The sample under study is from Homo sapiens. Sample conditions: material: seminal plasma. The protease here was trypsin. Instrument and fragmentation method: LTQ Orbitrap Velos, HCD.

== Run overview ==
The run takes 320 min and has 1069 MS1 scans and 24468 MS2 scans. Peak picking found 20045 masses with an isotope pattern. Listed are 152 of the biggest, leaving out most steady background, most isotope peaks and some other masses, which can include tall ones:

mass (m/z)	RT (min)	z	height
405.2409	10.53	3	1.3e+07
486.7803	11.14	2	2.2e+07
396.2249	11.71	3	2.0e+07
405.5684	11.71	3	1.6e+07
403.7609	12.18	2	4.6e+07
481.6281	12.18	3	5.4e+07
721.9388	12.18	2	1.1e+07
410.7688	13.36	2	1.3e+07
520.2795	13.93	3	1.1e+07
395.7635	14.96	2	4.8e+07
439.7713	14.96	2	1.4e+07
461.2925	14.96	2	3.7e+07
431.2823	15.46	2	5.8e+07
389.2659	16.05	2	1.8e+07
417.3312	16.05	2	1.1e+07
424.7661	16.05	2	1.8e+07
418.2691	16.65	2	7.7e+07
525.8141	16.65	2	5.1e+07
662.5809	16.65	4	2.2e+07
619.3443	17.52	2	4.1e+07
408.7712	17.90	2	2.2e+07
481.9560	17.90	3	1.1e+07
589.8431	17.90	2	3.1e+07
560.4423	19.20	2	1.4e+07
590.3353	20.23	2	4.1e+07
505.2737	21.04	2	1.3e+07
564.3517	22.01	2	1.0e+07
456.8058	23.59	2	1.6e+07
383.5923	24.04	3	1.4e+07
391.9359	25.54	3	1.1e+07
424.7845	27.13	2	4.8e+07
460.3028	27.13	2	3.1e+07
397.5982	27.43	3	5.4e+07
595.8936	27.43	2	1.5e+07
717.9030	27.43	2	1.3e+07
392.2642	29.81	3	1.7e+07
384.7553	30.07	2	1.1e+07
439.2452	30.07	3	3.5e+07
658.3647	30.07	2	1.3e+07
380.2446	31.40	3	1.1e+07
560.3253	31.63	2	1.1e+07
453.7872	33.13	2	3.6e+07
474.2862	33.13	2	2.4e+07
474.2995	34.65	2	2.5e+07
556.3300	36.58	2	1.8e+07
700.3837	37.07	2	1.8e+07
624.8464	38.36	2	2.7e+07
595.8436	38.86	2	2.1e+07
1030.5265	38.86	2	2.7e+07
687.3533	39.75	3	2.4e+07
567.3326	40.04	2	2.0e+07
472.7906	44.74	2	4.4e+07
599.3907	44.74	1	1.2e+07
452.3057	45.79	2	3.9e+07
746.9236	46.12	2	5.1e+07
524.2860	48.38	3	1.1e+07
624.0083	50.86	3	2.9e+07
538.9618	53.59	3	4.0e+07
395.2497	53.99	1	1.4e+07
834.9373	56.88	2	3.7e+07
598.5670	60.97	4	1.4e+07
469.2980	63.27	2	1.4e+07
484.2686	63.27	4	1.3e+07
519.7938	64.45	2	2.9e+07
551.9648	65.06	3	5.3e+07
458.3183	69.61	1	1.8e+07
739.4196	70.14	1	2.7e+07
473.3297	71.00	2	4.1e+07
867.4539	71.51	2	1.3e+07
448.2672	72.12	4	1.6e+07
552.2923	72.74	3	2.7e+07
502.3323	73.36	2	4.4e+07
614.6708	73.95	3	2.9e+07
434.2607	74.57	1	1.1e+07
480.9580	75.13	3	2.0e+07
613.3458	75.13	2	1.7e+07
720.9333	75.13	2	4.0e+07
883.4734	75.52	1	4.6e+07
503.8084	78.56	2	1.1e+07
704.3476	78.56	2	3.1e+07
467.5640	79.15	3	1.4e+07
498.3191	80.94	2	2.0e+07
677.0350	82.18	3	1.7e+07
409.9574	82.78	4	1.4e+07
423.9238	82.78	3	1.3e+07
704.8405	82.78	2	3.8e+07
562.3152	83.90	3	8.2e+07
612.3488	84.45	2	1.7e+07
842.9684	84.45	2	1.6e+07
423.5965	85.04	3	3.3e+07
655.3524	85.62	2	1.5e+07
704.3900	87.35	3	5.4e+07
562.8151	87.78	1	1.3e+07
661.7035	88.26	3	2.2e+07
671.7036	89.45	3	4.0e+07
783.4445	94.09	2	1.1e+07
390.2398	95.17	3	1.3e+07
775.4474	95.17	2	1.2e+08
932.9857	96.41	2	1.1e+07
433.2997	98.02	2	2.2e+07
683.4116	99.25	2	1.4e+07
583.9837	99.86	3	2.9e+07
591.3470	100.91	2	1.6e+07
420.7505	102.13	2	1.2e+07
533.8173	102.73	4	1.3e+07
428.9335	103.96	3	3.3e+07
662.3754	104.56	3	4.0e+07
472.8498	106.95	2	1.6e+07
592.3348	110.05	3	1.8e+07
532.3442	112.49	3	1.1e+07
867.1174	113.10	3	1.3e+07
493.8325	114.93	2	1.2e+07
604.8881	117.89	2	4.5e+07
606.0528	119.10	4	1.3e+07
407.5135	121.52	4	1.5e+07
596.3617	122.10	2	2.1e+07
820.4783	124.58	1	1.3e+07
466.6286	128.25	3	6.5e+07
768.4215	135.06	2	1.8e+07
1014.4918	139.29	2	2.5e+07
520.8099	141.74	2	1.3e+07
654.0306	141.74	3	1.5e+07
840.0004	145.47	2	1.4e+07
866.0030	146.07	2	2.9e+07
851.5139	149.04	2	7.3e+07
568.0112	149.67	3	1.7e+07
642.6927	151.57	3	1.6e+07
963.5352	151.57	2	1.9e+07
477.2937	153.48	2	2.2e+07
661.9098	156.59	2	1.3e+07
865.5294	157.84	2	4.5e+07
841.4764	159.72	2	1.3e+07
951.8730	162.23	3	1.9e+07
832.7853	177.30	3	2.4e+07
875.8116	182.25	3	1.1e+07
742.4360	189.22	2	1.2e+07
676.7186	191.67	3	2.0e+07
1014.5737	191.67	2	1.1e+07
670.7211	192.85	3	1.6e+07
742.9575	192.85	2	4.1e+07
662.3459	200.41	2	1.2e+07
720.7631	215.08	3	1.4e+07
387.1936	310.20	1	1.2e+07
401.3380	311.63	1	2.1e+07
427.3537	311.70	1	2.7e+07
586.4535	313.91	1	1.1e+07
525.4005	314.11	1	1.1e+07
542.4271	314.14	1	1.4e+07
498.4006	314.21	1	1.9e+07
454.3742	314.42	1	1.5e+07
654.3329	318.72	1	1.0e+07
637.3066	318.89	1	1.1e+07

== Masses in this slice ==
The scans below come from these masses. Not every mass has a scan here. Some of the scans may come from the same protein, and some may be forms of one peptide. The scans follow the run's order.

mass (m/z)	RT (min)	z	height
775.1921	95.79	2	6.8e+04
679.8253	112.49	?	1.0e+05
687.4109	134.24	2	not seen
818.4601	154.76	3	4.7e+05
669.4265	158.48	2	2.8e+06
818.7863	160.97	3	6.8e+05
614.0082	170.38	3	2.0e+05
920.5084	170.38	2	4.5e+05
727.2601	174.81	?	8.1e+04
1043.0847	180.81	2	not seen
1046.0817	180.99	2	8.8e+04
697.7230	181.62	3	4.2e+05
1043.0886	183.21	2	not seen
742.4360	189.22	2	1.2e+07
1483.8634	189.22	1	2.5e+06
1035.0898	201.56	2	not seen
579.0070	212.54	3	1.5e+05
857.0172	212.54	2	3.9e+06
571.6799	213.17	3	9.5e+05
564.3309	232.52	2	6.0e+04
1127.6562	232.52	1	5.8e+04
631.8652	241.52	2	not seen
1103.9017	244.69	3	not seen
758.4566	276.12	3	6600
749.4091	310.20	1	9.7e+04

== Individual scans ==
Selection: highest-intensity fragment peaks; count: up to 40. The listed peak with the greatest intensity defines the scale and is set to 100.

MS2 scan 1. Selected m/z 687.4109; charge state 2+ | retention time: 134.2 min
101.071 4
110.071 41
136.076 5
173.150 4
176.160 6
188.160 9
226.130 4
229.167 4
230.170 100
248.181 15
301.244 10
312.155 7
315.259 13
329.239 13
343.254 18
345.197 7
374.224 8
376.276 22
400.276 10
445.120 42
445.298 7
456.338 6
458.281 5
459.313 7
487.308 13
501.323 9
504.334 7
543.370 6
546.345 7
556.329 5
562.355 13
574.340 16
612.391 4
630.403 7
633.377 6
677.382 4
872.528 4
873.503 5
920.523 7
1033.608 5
Peak annotations: 230.170 [tag ion]; 301.244 [a1+]; 329.239 [b1+]; 376.276 [y1+]; 400.276 [b2+]; 501.323 [b3+]; 562.355 [y2+]; 677.382 [y3+]; 873.503 [y5+]
Sequence: (tmt)-VATPVDWK(tmt)
Reliability: 85%
Protein: Peroxiredoxin-6 (PRDX6, P30041)

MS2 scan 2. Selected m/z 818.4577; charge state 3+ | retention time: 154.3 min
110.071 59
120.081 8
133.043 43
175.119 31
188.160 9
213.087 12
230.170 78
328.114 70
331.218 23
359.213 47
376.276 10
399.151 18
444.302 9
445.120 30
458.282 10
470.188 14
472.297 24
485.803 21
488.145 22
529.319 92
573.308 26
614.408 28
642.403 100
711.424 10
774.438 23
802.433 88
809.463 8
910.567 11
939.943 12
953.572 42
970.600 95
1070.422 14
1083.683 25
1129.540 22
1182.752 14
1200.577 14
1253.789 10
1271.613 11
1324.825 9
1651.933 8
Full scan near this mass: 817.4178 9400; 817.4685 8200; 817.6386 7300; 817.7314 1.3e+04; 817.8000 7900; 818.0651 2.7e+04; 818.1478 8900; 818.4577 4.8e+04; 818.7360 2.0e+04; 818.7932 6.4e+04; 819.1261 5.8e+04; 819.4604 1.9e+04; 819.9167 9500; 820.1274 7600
Peak annotations: 133.043 [Imm-C(cam)]; 175.119 [y1+]; 213.087 [internal PD]; 230.170 [tag ion]; 328.114 [internal PDD]; 331.218 [a1+]; 359.213 [b1+]; 399.151 [internal PDDA]; 444.302 [a2+]; 470.188 [internal PDDAA]; 472.297 [b2+]; 485.803 [y6++]; 488.145 [internal C(cam)PDD]; 529.319 [b3+]; 614.408 [a4+]; 642.403 [b4+]; 711.424 [y11-H2O++]; 774.438 [a5+]; 802.433 [b5+]; 953.572 [y6-NH3+]; 970.600 [y6+]; 1083.683 [y7+]; 1129.540 [b8+]; 1182.752 [y8+]; 1200.577 [b9+]; 1253.789 [y9+]; 1271.613 [b10+]; 1324.825 [y10+]; 1651.933 [y13+]
Sequence: (tmt)-ELGIC(cam)PDDAAVIPIK(tmt)NNR
Reliability: 99%
Protein: Prolactin-inducible protein (PIP, P12273)

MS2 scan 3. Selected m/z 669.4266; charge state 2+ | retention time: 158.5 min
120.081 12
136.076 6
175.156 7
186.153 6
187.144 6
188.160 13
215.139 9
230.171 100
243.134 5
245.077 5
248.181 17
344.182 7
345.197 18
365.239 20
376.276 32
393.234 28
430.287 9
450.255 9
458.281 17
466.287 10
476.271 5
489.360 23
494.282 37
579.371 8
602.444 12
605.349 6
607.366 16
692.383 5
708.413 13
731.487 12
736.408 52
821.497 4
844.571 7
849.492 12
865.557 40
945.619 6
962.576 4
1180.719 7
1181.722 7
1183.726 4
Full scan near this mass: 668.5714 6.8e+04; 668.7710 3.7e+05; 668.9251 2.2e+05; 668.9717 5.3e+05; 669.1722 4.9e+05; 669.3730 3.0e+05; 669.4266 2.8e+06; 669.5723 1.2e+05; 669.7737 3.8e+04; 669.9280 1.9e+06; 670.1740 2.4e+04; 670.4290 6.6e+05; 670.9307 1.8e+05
Peak annotations: 136.076 [Imm-Y]; 187.144 [internal TI-CO]; 215.139 [internal TI]; 230.171 [tag ion]; 243.134 [internal IE]; 344.182 [internal TIE]; 365.239 [a1+]; 376.276 [y1+]; 393.234 [b1+]; 466.287 [a2+]; 476.271 [b2-H2O+]; 489.360 [y2+]; 494.282 [b2+]; 579.371 [a3+]; 602.444 [y3+]; 607.366 [b3+]; 708.413 [a4+]; 731.487 [y4+]; 736.408 [b4+]; 821.497 [a5+]; 844.571 [y5+]; 849.492 [b5+]; 945.619 [y6+]; 962.576 [b6+]
Sequence: (tmt)-YTIEILK(tmt)
Reliability: 99%
Protein: Prolactin-inducible protein (PIP, P12273)

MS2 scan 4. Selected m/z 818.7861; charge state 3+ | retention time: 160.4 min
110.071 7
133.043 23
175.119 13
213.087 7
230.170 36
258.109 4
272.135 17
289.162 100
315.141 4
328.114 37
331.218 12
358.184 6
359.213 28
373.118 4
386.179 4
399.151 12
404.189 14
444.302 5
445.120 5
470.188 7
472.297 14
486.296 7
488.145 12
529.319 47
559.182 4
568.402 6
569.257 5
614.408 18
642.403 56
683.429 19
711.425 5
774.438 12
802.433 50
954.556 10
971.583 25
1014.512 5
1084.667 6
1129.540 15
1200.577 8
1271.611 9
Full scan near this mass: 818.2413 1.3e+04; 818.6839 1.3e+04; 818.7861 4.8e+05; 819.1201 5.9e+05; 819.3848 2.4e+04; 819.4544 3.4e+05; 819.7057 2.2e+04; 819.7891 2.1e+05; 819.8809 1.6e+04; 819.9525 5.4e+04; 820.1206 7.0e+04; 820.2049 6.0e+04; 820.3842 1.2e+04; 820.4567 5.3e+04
Against scan 2, this peptide measures about 0.99 Da heavier. Recurring here: scan 2's b2+, b3+, b4+, b5+, b8+, b9+, b10+ and y1+. Shifted by that mass, divided by the ion's charge: scan 2's y6+ to 971.583, y6++ to 486.296, y7+ to 1084.667.
Peak annotations: 133.043 [Imm-C(cam)]; 175.119 [y1+]; 213.087 [internal PD]; 230.170 [tag ion]; 258.109 [internal DAA]; 272.135 [y2-NH3+]; 289.162 [y2+]; 328.114 [internal PDD]; 331.218 [a1+]; 359.213 [b1+]; 373.118 [internal C(cam)PD]; 386.179 [y3-H2O+]; 399.151 [internal PDDA]; 404.189 [y3+]; 444.302 [a2+]; 470.188 [internal PDDAA]; 472.297 [b2+]; 486.296 [y6++]; 488.145 [internal C(cam)PDD]; 529.319 [b3+]; 568.402 [internal PIK(tmt)]; 569.257 [internal PDDAAV]; 614.408 [a4+]; 642.403 [b4+]; 683.429 [internal PIK(tmt)N(deam)]; 774.438 [a5+]; 802.433 [b5+]; 954.556 [y6-NH3+]; 971.583 [y6+]; 1014.512 [b7+]; 1084.667 [y7+]; 1129.540 [b8+]; 1200.577 [b9+]; 1271.611 [b10+]
Sequence: (tmt)-ELGIC(cam)PDDAAVIPIK(tmt)N(deam)NR
Reliability: 99%
Protein: Prolactin-inducible protein (PIP, P12273)

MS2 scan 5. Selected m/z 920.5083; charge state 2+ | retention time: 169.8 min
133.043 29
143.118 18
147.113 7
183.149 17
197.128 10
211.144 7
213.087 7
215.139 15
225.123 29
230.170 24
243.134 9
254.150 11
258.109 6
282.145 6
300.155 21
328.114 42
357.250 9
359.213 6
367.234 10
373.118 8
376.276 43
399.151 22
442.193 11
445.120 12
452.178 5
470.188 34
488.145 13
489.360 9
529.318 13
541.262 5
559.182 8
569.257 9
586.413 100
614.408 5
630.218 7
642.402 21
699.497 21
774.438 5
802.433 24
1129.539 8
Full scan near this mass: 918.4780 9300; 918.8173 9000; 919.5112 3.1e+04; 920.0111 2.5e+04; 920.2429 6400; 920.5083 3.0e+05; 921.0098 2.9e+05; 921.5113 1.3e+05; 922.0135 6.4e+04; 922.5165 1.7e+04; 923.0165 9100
Peak annotations: 133.043 [Imm-C(cam)]; 215.139 [a2+]; 225.123 [b2-H2O+]; 230.170 [tag ion]; 243.134 [b2+]; 258.109 [internal DAA]; 282.145 [b3-H2O+]; 300.155 [b3+]; 328.114 [internal PDD]; 373.118 [internal C(cam)PD]; 376.276 [y1+]; 399.151 [internal PDDA]; 470.188 [internal PDDAA]; 488.145 [internal C(cam)PDD]; 489.360 [y2+]; 569.257 [internal PDDAAV]; 586.413 [y3+]; 699.497 [y4+]
Sequence: ELGIC(cam)PDDAAVIPIK(tmt)
Reliability: 90%
Protein: Prolactin-inducible protein (PIP, P12273)

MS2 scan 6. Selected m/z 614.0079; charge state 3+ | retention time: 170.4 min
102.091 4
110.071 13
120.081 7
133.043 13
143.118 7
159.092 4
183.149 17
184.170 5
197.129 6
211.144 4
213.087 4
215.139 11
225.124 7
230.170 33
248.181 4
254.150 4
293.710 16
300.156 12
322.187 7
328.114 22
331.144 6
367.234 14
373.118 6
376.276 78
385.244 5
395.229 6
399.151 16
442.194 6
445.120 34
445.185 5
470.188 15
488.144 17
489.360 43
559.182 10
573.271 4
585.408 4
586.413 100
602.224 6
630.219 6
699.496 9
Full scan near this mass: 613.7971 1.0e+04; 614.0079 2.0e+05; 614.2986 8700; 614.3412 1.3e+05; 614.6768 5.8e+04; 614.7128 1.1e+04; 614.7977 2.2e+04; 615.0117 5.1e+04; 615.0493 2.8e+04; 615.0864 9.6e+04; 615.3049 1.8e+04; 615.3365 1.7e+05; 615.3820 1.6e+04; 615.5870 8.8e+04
Same neutral mass as scan 5, in a different charge state. The peaks in common include scan 5's b3+, y1+, y2+, y3+ and y4+.
Peak annotations: 133.043 [Imm-C(cam)]; 183.149 [internal IP-CO]; 211.144 [internal IP]; 213.087 [internal PD]; 215.139 [a2+]; 225.124 [b2-H2O+]; 230.170 [tag ion]; 293.710 [y3++]; 300.156 [b3+]; 328.114 [internal PDD]; 331.144 [internal GIC(cam)]; 373.118 [internal C(cam)PD]; 376.276 [y1+]; 395.229 [b4-H2O+]; 399.151 [internal PDDA]; 470.188 [internal PDDAA]; 488.144 [internal C(cam)PDD]; 489.360 [y2+]; 573.271 [b5+]; 586.413 [y3+]; 699.496 [y4+]
Sequence: ELGIC(cam)PDDAAVIPIK(tmt)
Reliability: 90%
Protein: Prolactin-inducible protein (PIP, P12273)

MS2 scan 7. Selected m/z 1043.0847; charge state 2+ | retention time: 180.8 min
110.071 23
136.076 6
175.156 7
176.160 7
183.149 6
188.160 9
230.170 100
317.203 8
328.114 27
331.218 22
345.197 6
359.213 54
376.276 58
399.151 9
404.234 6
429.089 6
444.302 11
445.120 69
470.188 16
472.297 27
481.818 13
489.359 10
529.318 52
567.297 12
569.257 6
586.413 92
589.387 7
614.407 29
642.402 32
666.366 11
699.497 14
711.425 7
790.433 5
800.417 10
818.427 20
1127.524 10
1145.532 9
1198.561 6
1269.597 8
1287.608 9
Against scan 5, this peptide measures about 245.15 Da heavier. The peaks in common include scan 5's y1+, y2+, y3+ and y4+.
Peak annotations: 230.170 [tag ion]; 331.218 [a1+]; 359.213 [b1+]; 376.276 [y1+]; 444.302 [a2+]; 472.297 [b2+]; 489.359 [y2+]; 529.318 [b3+]; 586.413 [y3+]; 614.407 [a4+]; 642.402 [b4+]; 699.497 [y4+]; 1127.524 [b8-H2O+]; 1145.532 [b8+]; 1198.561 [b9-H2O+]; 1269.597 [b10-H2O+]; 1287.608 [b10+]
Sequence: (tmt)-ELGIC(cam)P(ox)DDAAVIPIK(tmt)
Reliability: 65%
Protein: Prolactin-inducible protein (PIP, P12273), if the peptide is right

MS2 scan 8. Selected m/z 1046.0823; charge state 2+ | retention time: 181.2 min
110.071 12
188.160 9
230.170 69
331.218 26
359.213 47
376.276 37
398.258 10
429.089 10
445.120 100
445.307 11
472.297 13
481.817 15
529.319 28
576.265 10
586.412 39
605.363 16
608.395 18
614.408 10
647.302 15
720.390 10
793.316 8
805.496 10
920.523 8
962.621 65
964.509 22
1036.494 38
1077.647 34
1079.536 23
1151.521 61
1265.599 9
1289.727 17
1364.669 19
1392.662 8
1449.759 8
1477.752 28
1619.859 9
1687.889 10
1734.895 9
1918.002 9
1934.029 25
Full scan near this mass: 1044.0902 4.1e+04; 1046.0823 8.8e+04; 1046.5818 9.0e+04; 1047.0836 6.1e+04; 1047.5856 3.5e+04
Compared with scan 2, the neutral mass is about 362.20 Da lighter. Recurring here: that scan's b1+, b2+ and b3+. Shifted by that mass: scan 2's y13+ to 1289.727 (y10+ here).
Peak annotations: 230.170 [tag ion]; 331.218 [a1+]; 359.213 [b1+]; 376.276 [y1+]; 472.297 [b2+]; 529.319 [b3+]; 586.412 [y3+]; 1077.647 [y8+]; 1151.521 [b8+]; 1289.727 [y10+]; 1364.669 [a11+]; 1392.662 [b11+]; 1449.759 [y11+]; 1619.859 [y13+]
Sequence: (tmt)-ELGIC(cam)PDDAAVIPIK(tmt) with a sodium ion in place of a proton (+21.982 Da); the site is not settled
Reliability: 90%
Protein: Prolactin-inducible protein (PIP, P12273)

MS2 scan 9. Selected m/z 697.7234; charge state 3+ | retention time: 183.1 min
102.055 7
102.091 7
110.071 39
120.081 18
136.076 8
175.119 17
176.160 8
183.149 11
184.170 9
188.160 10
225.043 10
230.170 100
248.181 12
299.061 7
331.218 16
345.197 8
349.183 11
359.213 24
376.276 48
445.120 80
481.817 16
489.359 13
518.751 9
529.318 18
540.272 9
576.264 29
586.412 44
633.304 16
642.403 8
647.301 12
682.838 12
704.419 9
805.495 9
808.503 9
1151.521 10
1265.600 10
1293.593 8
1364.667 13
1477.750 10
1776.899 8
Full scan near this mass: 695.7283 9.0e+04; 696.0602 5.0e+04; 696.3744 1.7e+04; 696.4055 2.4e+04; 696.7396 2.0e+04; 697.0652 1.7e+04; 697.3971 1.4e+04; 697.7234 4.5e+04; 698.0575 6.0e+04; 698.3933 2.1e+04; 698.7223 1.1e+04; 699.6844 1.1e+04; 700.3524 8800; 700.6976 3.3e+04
The same neutral mass as scan 8, at another charge, but 2 min later. A modification may sit on another residue here, which would move the fragments between the two sites. Recurring here: scan 8's b1+, b3+, b8+, y1+ and y3+.
Peak annotations: 102.055 [Imm-E]; 230.170 [tag ion]; 331.218 [a1+]; 359.213 [b1+]; 376.276 [y1+]; 489.359 [y2+]; 529.318 [b3+]; 586.412 [y3+]; 642.403 [b4+]; 1151.521 [b8+]; 1265.600 [a10+]; 1293.593 [b10+]
Sequence: (tmt)-ELGIC(cam)PDDAAVIPIK(tmt) and a sodium ion in place of a proton (+21.982 Da), position not fixed by the fragments
Reliability: 90%
Protein: Prolactin-inducible protein (PIP, P12273)

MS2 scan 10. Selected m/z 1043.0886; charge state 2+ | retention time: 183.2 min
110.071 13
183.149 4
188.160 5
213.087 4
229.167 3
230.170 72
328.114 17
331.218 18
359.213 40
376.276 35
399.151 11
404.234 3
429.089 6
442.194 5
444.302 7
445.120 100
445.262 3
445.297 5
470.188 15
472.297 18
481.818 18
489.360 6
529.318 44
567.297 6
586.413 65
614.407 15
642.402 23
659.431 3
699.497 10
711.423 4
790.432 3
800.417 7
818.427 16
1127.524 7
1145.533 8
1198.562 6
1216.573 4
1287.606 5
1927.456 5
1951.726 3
Relative to scan 5, this peptide measures about 245.16 Da heavier. Recurring here: that scan's y1+, y2+, y3+ and y4+.
Peak annotations: 230.170 [tag ion]; 331.218 [a1+]; 359.213 [b1+]; 376.276 [y1+]; 444.302 [a2+]; 472.297 [b2+]; 489.360 [y2+]; 529.318 [b3+]; 586.413 [y3+]; 614.407 [a4+]; 642.402 [b4+]; 699.497 [y4+]; 1127.524 [b8-H2O+]; 1145.533 [b8+]; 1198.562 [b9-H2O+]; 1216.573 [b9+]; 1287.606 [b10+]
Sequence: (tmt)-ELGIC(cam)P(ox)DDAAVIPIK(tmt)
Reliability: 60%
Protein: Prolactin-inducible protein (PIP, P12273), if the peptide is right

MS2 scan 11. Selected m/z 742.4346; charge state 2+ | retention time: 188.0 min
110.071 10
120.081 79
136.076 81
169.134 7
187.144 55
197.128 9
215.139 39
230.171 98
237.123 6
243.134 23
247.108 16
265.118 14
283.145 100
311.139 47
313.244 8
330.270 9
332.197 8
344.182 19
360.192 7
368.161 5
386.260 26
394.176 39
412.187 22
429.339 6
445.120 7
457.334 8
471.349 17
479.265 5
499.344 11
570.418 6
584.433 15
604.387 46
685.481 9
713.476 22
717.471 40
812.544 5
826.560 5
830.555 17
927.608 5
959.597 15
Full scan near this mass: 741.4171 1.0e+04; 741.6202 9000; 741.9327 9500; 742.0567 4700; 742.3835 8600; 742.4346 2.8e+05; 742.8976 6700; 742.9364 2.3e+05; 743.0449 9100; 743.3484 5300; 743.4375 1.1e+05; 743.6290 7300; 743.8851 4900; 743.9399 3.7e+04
Peak annotations: 120.081 [Imm-F]; 136.076 [Imm-Y]; 187.144 [internal TI-CO]; 197.128 [internal TI-H2O]; 215.139 [internal TI]; 230.171 [tag ion]; 237.123 [internal YT-CO]; 243.134 [internal IE]; 247.108 [internal YT-H2O]; 265.118 [internal YT]; 283.145 [a2+]; 311.139 [b2+]; 344.182 [internal TIE]; 394.176 [b3-H2O+]; 412.187 [b3+]; 429.339 [internal K(tmt)V-CO]; 457.334 [internal K(tmt)V]; 471.349 [internal LK(tmt)]; 570.418 [internal LK(tmt)V]; 584.433 [internal ILK(tmt)]; 604.387 [y3+]; 713.476 [internal EILK(tmt)]; 717.471 [y4+]; 812.544 [y5-H2O+]; 830.555 [y5+]; 959.597 [y6+]
Sequence: FYTIEILK(tmt)VE
Reliability: 99%
Protein: Prolactin-inducible protein (PIP, P12273)

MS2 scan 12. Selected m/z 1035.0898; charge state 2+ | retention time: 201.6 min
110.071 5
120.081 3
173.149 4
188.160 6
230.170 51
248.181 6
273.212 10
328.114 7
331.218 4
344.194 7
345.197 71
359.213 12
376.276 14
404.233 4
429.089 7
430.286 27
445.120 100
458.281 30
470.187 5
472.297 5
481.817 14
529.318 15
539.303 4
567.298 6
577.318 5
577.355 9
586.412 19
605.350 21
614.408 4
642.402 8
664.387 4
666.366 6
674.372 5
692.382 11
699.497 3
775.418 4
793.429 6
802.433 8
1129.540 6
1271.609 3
Compared with scan 5, this peptide measures about 229.16 Da heavier. Shared peaks include scan 5's y1+, y3+ and y4+. Moved by the same mass: that scan's b2+ to 472.297, b3+ to 529.318.
Peak annotations: 230.170 [tag ion]; 331.218 [a1+]; 359.213 [b1+]; 376.276 [y1+]; 472.297 [b2+]; 529.318 [b3+]; 586.412 [y3+]; 614.408 [a4+]; 642.402 [b4+]; 699.497 [y4+]; 802.433 [b5+]; 1129.540 [b8+]; 1271.609 [b10+]
Sequence: (tmt)-ELGIC(cam)PDDAAVIPIK(tmt)
Reliability: 99%
Protein: Prolactin-inducible protein (PIP, P12273)

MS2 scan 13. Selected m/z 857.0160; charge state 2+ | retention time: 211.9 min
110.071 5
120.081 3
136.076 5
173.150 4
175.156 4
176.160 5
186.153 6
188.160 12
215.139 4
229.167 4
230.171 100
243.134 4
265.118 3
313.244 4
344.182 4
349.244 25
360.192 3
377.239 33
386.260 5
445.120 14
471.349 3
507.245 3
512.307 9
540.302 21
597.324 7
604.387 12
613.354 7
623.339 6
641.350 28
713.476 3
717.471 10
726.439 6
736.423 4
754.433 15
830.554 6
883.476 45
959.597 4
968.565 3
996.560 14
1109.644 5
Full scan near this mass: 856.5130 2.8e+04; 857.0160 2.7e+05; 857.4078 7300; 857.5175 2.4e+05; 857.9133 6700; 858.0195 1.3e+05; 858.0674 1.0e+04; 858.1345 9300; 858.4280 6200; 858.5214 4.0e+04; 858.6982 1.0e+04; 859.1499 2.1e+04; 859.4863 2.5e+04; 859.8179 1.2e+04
Against scan 11, the neutral mass is about 229.16 Da heavier. Shared peaks include that scan's y3+, y4+, y5+ and y6+. Shifted by that mass: scan 11's b2+ to 540.302, b3+ to 641.350.
Peak annotations: 120.081 [Imm-F]; 136.076 [Imm-Y]; 215.139 [internal TI]; 230.171 [tag ion]; 243.134 [internal IE]; 265.118 [internal YT]; 344.182 [internal TIE]; 349.244 [a1+]; 377.239 [b1+]; 471.349 [internal LK(tmt)]; 507.245 [internal YTIE]; 512.307 [a2+]; 540.302 [b2+]; 604.387 [y3+]; 613.354 [a3+]; 623.339 [b3-H2O+]; 641.350 [b3+]; 713.476 [internal EILK(tmt)]; 717.471 [y4+]; 726.439 [a4+]; 736.423 [b4-H2O+]; 754.433 [b4+]; 830.554 [y5+]; 883.476 [b5+]; 959.597 [y6+]; 968.565 [a6+]; 996.560 [b6+]; 1109.644 [b7+]
Sequence: (tmt)-FYTIEILK(tmt)VE
Reliability: 99%
Protein: Prolactin-inducible protein (PIP, P12273)

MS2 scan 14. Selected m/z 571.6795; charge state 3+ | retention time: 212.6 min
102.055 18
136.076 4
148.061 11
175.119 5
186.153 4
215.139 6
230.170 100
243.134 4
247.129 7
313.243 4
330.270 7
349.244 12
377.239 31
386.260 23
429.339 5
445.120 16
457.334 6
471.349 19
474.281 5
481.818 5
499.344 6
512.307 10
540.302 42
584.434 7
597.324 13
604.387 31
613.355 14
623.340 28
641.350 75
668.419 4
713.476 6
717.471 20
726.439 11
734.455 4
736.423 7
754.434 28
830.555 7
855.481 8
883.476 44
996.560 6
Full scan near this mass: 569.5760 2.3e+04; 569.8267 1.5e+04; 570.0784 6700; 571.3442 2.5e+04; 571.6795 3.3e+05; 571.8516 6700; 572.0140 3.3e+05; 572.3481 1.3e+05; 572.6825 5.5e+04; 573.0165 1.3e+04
Same neutral mass as scan 13, in a different charge state. The peaks in common include scan 13's b2+, b3+, b4+, b5+, b6+, y3+, y4+ and y5+.
Peak annotations: 102.055 [Imm-E]; 136.076 [Imm-Y]; 148.061 [y1+]; 215.139 [internal TI]; 230.170 [tag ion]; 243.134 [internal IE]; 247.129 [y2+]; 349.244 [a1+]; 377.239 [b1+]; 429.339 [internal K(tmt)V-CO]; 457.334 [internal K(tmt)V]; 471.349 [internal LK(tmt)]; 512.307 [a2+]; 540.302 [b2+]; 584.434 [internal ILK(tmt)]; 604.387 [y3+]; 613.355 [a3+]; 623.340 [b3-H2O+]; 641.350 [b3+]; 713.476 [internal EILK(tmt)]; 717.471 [y4+]; 726.439 [a4+]; 736.423 [b4-H2O+]; 754.434 [b4+]; 830.555 [y5+]; 855.481 [a5+]; 883.476 [b5+]; 996.560 [b6+]
Sequence: (tmt)-FYTIEILK(tmt)VE
Reliability: 99%
Protein: Prolactin-inducible protein (PIP, P12273)

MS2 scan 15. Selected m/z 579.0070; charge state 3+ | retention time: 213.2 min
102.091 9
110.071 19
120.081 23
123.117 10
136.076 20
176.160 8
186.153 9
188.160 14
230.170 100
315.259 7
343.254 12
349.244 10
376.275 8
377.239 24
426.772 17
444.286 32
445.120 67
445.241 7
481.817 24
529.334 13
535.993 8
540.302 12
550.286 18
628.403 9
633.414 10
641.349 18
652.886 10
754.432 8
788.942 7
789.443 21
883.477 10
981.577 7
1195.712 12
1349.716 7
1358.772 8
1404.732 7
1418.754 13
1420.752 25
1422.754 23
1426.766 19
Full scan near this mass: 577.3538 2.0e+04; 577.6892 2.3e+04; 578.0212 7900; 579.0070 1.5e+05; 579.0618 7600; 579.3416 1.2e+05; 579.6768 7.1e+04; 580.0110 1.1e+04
Against scan 13, this peptide measures about 21.98 Da heavier. Recurring here: scan 13's b1+, b2+, b3+, b4+ and b5+. Shifted by that mass: that scan's y6+ to 981.577.
Peak annotations: 120.081 [Imm-F]; 136.076 [Imm-Y]; 230.170 [tag ion]; 349.244 [a1+]; 377.239 [b1+]; 426.772 [y5++]; 540.302 [b2+]; 641.349 [b3+]; 754.432 [b4+]; 883.477 [b5+]; 981.577 [y6+]; 1195.712 [y8+]; 1358.772 [y9+]
Sequence: (tmt)-FYTIEILK(tmt)VE and a sodium ion in place of a proton (+21.982 Da), position not fixed by the fragments
Reliability: 90%
Protein: Prolactin-inducible protein (PIP, P12273)

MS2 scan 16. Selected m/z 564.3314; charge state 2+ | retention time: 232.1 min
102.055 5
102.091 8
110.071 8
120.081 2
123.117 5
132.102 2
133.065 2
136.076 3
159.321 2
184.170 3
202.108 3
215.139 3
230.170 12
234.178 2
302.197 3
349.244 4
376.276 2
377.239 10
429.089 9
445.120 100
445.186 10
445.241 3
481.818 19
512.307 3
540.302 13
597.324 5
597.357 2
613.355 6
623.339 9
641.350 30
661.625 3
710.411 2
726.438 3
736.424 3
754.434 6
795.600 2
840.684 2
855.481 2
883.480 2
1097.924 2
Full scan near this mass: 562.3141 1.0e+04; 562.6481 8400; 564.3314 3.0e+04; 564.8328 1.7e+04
Relative to scan 14, this peptide measures about 585.37 Da lighter. Shared peaks include scan 14's b1+, b2+, b3+, b4+ and b5+. Moved by the same mass: scan 14's y4+ to 132.102 (y1+ here).
Peak annotations: 102.055 [Imm-E]; 120.081 [Imm-F]; 132.102 [y1+]; 136.076 [Imm-Y]; 230.170 [tag ion]; 349.244 [a1+]; 377.239 [b1+]; 512.307 [a2+]; 540.302 [b2+]; 613.355 [a3+]; 623.339 [b3-H2O+]; 641.350 [b3+]; 726.438 [a4+]; 736.424 [b4-H2O+]; 754.434 [b4+]; 855.481 [a5+]; 883.480 [b5+]
Sequence: (tmt)-FYTIEIL
Reliability: 99%
Protein: Prolactin-inducible protein (PIP, P12273)

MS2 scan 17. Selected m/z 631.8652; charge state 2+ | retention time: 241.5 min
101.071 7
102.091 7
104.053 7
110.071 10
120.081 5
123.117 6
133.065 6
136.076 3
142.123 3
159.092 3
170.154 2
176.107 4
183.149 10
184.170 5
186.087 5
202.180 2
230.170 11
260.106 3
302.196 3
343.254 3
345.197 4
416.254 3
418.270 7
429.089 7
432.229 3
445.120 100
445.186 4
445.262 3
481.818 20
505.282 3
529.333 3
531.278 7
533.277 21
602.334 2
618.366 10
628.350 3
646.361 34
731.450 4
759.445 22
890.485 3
Peak annotations: 101.071 [Imm-Q]; 104.053 [Imm-M]; 230.170 [tag ion]; 345.197 [b1+]; 432.229 [b2+]; 505.282 [a3+]; 533.277 [b3+]; 618.366 [a4+]; 628.350 [b4-H2O+]; 646.361 [b4+]; 731.450 [a5+]; 759.445 [b5+]; 890.485 [b6+]
Sequence: (tmt)-DSTLIMQLL
Reliability: 98%
Protein: 14-3-3 protein epsilon (YWHAE, P62258) (or a close relative)

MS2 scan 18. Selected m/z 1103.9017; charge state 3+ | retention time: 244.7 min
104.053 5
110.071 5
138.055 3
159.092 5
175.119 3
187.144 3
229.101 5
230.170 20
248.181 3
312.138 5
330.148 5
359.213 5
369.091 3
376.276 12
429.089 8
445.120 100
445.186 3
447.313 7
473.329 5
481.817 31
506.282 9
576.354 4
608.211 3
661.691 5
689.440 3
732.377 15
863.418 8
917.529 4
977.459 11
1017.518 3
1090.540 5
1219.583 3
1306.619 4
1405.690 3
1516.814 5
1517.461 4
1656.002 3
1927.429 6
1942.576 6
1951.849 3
Peak annotations: 104.053 [Imm-M]; 230.170 [tag ion]; 312.138 [internal TPM-H2O]; 330.148 [internal TPM]; 359.213 [b1+]; 376.276 [y1+]; 447.313 [y2+]; 506.282 [b2+]; 576.354 [y3+]; 689.440 [y4+]; 732.377 [b4+]; 863.418 [b5+]; 917.529 [y7+]; 977.459 [b6+]; 1090.540 [b7+]; 1219.583 [b8+]; 1306.619 [b9+]; 1405.690 [b10+]
Sequence: (tmt)-EFPEMNLESVTPMTLTTLEGGNLEAK(tmt)
Reliability: 99%
Protein: Lipocalin-1 (LCN1, P31025)

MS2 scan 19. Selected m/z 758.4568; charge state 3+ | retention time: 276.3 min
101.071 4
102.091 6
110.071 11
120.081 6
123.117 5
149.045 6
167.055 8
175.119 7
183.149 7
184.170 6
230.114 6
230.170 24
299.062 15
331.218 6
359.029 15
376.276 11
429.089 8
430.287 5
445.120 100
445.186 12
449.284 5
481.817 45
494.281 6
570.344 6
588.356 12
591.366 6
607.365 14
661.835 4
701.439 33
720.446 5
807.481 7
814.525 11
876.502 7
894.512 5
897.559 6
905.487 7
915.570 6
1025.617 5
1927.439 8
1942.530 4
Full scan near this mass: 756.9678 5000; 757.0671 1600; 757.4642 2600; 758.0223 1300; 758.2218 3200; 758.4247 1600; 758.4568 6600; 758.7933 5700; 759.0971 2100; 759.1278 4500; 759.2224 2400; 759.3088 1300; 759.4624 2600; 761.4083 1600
Peak annotations: 101.071 [Imm-Q]; 230.170 [tag ion]; 376.276 [y1+]; 430.287 [b2+]; 570.344 [b4-H2O+]; 588.356 [b4+]; 591.366 [y3+]; 701.439 [b5+]; 814.525 [b6+]; 897.559 [b7-H2O+]; 905.487 [y7+]; 915.570 [b7+]; 1025.617 [b8-H2O+]
Sequence: (tmt)-SIASLLTQVLLGAGENTK(tmt)
Reliability: 90%
Protein: Plasma protease C1 inhibitor (SERPING1, P05155)

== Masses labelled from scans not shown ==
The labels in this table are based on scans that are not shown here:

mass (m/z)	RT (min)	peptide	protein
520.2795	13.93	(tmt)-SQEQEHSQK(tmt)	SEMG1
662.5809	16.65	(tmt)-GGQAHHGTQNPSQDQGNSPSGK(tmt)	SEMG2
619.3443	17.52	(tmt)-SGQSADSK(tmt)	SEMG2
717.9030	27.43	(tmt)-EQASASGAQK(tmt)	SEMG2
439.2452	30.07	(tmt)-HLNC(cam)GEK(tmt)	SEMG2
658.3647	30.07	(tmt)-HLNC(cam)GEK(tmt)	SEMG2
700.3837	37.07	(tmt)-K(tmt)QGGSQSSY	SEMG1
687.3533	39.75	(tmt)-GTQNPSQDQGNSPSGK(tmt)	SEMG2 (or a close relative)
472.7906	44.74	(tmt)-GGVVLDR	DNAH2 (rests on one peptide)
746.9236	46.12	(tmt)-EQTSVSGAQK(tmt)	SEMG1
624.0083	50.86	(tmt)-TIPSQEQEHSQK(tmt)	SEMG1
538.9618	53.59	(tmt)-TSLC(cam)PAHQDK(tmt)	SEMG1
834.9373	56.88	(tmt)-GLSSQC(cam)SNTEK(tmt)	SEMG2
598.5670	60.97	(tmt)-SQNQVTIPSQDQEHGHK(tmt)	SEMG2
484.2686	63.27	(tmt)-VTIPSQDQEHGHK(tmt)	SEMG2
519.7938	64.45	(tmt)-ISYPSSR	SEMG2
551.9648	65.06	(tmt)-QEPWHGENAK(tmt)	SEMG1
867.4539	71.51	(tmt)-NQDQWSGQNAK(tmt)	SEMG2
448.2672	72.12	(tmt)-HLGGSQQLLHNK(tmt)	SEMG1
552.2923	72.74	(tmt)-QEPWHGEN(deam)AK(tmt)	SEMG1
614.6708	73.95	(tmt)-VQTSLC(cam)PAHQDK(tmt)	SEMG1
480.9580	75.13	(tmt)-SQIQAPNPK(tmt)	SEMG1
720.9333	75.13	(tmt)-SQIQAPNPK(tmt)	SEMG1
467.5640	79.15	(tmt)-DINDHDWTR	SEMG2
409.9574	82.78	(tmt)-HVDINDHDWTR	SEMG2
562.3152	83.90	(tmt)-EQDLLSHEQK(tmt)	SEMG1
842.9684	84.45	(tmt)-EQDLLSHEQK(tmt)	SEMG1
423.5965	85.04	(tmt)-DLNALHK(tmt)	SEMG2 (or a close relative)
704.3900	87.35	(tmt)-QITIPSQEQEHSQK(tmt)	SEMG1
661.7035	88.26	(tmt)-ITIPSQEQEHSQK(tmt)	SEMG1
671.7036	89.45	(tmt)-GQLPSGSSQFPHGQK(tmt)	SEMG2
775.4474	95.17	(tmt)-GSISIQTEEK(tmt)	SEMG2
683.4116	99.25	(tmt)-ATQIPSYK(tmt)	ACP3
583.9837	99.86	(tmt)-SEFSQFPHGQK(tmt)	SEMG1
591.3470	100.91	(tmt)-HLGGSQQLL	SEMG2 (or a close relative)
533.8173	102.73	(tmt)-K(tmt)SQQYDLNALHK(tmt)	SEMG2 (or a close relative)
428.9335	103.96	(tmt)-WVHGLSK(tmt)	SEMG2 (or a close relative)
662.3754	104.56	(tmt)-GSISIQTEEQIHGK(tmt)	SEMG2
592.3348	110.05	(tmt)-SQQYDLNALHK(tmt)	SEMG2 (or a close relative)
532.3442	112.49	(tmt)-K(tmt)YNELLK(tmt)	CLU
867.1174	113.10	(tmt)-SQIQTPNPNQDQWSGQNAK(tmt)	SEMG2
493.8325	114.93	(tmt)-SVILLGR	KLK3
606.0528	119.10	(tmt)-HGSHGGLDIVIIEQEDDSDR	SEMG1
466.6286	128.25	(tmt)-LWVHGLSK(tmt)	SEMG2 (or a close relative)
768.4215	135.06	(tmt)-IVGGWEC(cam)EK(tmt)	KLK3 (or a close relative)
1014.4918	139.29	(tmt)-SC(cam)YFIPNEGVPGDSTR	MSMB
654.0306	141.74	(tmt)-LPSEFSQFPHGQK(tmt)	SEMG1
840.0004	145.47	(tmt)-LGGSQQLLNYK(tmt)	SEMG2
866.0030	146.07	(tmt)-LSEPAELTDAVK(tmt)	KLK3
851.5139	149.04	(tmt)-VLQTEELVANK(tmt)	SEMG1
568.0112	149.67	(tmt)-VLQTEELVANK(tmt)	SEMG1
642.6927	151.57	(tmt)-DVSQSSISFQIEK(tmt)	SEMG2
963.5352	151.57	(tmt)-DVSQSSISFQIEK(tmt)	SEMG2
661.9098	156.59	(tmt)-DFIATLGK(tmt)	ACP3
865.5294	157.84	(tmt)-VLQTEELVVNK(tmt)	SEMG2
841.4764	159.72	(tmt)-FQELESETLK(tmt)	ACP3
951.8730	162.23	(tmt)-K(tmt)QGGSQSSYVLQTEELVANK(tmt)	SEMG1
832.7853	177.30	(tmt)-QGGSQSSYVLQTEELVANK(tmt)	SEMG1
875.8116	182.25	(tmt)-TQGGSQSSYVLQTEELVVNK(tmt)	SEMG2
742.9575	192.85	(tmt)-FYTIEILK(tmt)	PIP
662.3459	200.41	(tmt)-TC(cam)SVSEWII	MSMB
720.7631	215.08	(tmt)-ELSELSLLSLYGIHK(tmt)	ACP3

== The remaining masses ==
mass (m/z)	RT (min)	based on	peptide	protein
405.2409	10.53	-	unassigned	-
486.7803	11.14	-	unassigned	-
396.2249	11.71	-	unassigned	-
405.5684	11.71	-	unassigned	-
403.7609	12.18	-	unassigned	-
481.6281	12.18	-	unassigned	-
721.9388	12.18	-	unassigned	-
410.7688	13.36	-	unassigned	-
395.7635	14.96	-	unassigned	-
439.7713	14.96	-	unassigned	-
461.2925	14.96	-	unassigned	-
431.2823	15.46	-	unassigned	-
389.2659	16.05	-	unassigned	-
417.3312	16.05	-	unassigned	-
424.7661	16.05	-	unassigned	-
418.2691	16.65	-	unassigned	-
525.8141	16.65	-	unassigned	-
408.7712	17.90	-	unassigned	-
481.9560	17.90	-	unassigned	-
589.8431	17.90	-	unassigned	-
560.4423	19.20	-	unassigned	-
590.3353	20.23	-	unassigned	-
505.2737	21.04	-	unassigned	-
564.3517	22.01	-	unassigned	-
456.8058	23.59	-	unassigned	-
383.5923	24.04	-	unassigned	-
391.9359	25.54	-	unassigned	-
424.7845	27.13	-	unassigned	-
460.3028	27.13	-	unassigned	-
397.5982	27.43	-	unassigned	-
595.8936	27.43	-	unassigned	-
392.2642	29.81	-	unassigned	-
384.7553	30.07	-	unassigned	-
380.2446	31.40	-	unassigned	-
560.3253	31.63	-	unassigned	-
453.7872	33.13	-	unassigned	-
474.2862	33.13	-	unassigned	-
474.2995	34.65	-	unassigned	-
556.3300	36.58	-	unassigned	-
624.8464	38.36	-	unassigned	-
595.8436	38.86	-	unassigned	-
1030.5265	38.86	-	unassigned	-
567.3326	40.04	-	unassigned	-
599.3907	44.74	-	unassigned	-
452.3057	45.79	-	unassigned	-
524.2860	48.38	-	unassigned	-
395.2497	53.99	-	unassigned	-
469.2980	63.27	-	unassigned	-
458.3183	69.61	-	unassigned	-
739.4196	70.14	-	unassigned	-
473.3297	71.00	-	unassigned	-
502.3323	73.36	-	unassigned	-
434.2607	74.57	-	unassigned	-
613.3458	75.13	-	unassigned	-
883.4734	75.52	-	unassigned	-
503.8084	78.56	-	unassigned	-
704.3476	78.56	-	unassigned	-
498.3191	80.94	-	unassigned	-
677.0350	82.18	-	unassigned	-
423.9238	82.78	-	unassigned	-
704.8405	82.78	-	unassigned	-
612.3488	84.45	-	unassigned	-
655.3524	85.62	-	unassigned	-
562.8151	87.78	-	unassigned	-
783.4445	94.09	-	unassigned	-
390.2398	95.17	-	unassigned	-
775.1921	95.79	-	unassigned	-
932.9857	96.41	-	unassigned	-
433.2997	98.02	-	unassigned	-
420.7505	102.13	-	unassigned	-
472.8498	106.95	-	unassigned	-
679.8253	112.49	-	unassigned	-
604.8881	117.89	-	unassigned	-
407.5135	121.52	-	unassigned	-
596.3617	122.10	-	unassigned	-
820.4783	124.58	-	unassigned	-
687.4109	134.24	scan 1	(tmt)-VATPVDWK(tmt)	PRDX6
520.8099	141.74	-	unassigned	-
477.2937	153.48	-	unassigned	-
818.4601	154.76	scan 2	(tmt)-ELGIC(cam)PDDAAVIPIK(tmt)NNR	PIP
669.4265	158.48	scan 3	(tmt)-YTIEILK(tmt)	PIP
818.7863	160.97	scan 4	(tmt)-ELGIC(cam)PDDAAVIPIK(tmt)N(deam)NR	PIP
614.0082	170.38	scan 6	ELGIC(cam)PDDAAVIPIK(tmt)	PIP
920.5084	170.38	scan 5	ELGIC(cam)PDDAAVIPIK(tmt)	PIP
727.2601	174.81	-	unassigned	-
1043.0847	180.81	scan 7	(tmt)-ELGIC(cam)P(ox)DDAAVIPIK(tmt) (uncertain)	PIP, if the peptide is right
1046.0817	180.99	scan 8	(tmt)-ELGIC(cam)PDDAAVIPIK(tmt) + a sodium ion in place of a proton (+21.982 Da) (site open)	PIP
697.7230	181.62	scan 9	(tmt)-ELGIC(cam)PDDAAVIPIK(tmt), carrying a sodium ion in place of a proton (+21.982 Da) at an undetermined site	PIP
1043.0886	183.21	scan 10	(tmt)-ELGIC(cam)P(ox)DDAAVIPIK(tmt) (uncertain)	PIP, if the peptide is right
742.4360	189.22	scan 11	FYTIEILK(tmt)VE	PIP
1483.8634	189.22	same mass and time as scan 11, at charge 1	FYTIEILK(tmt)VE	PIP
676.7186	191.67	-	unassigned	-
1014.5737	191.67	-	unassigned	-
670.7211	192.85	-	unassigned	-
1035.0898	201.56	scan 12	(tmt)-ELGIC(cam)PDDAAVIPIK(tmt)	PIP
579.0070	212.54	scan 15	(tmt)-FYTIEILK(tmt)VE, carrying a sodium ion in place of a proton (+21.982 Da) at an undetermined site	PIP
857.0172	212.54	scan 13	(tmt)-FYTIEILK(tmt)VE	PIP
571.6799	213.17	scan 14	(tmt)-FYTIEILK(tmt)VE	PIP
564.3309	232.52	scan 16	(tmt)-FYTIEIL	PIP
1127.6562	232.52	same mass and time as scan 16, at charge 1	(tmt)-FYTIEIL	PIP
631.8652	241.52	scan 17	(tmt)-DSTLIMQLL	YWHAE (or a close relative)
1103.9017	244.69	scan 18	(tmt)-EFPEMNLESVTPMTLTTLEGGNLEAK(tmt)	LCN1
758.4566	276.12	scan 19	(tmt)-SIASLLTQVLLGAGENTK(tmt)	SERPING1
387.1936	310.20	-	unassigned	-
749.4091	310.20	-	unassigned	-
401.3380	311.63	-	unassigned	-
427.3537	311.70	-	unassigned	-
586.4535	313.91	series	likely an ethoxylated polymer, in a series 44.026 Da apart in neutral mass	-
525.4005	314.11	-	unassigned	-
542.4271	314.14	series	likely an ethoxylated polymer, in a series 44.026 Da apart in neutral mass	-
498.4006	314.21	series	likely an ethoxylated polymer, in a series 44.026 Da apart in neutral mass	-
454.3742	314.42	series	likely an ethoxylated polymer, in a series 44.026 Da apart in neutral mass	-
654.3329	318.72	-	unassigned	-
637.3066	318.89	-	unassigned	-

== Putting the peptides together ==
- Scans 2, 3, 4, 5, 6, 8, 9, 11, 12, 13, 14, 15 and 16: 5 peptides of Prolactin-inducible protein (PIP, P12273). These scans cover residues 119-146 of its 146 residues. Scans 7 and 10 may belong here too.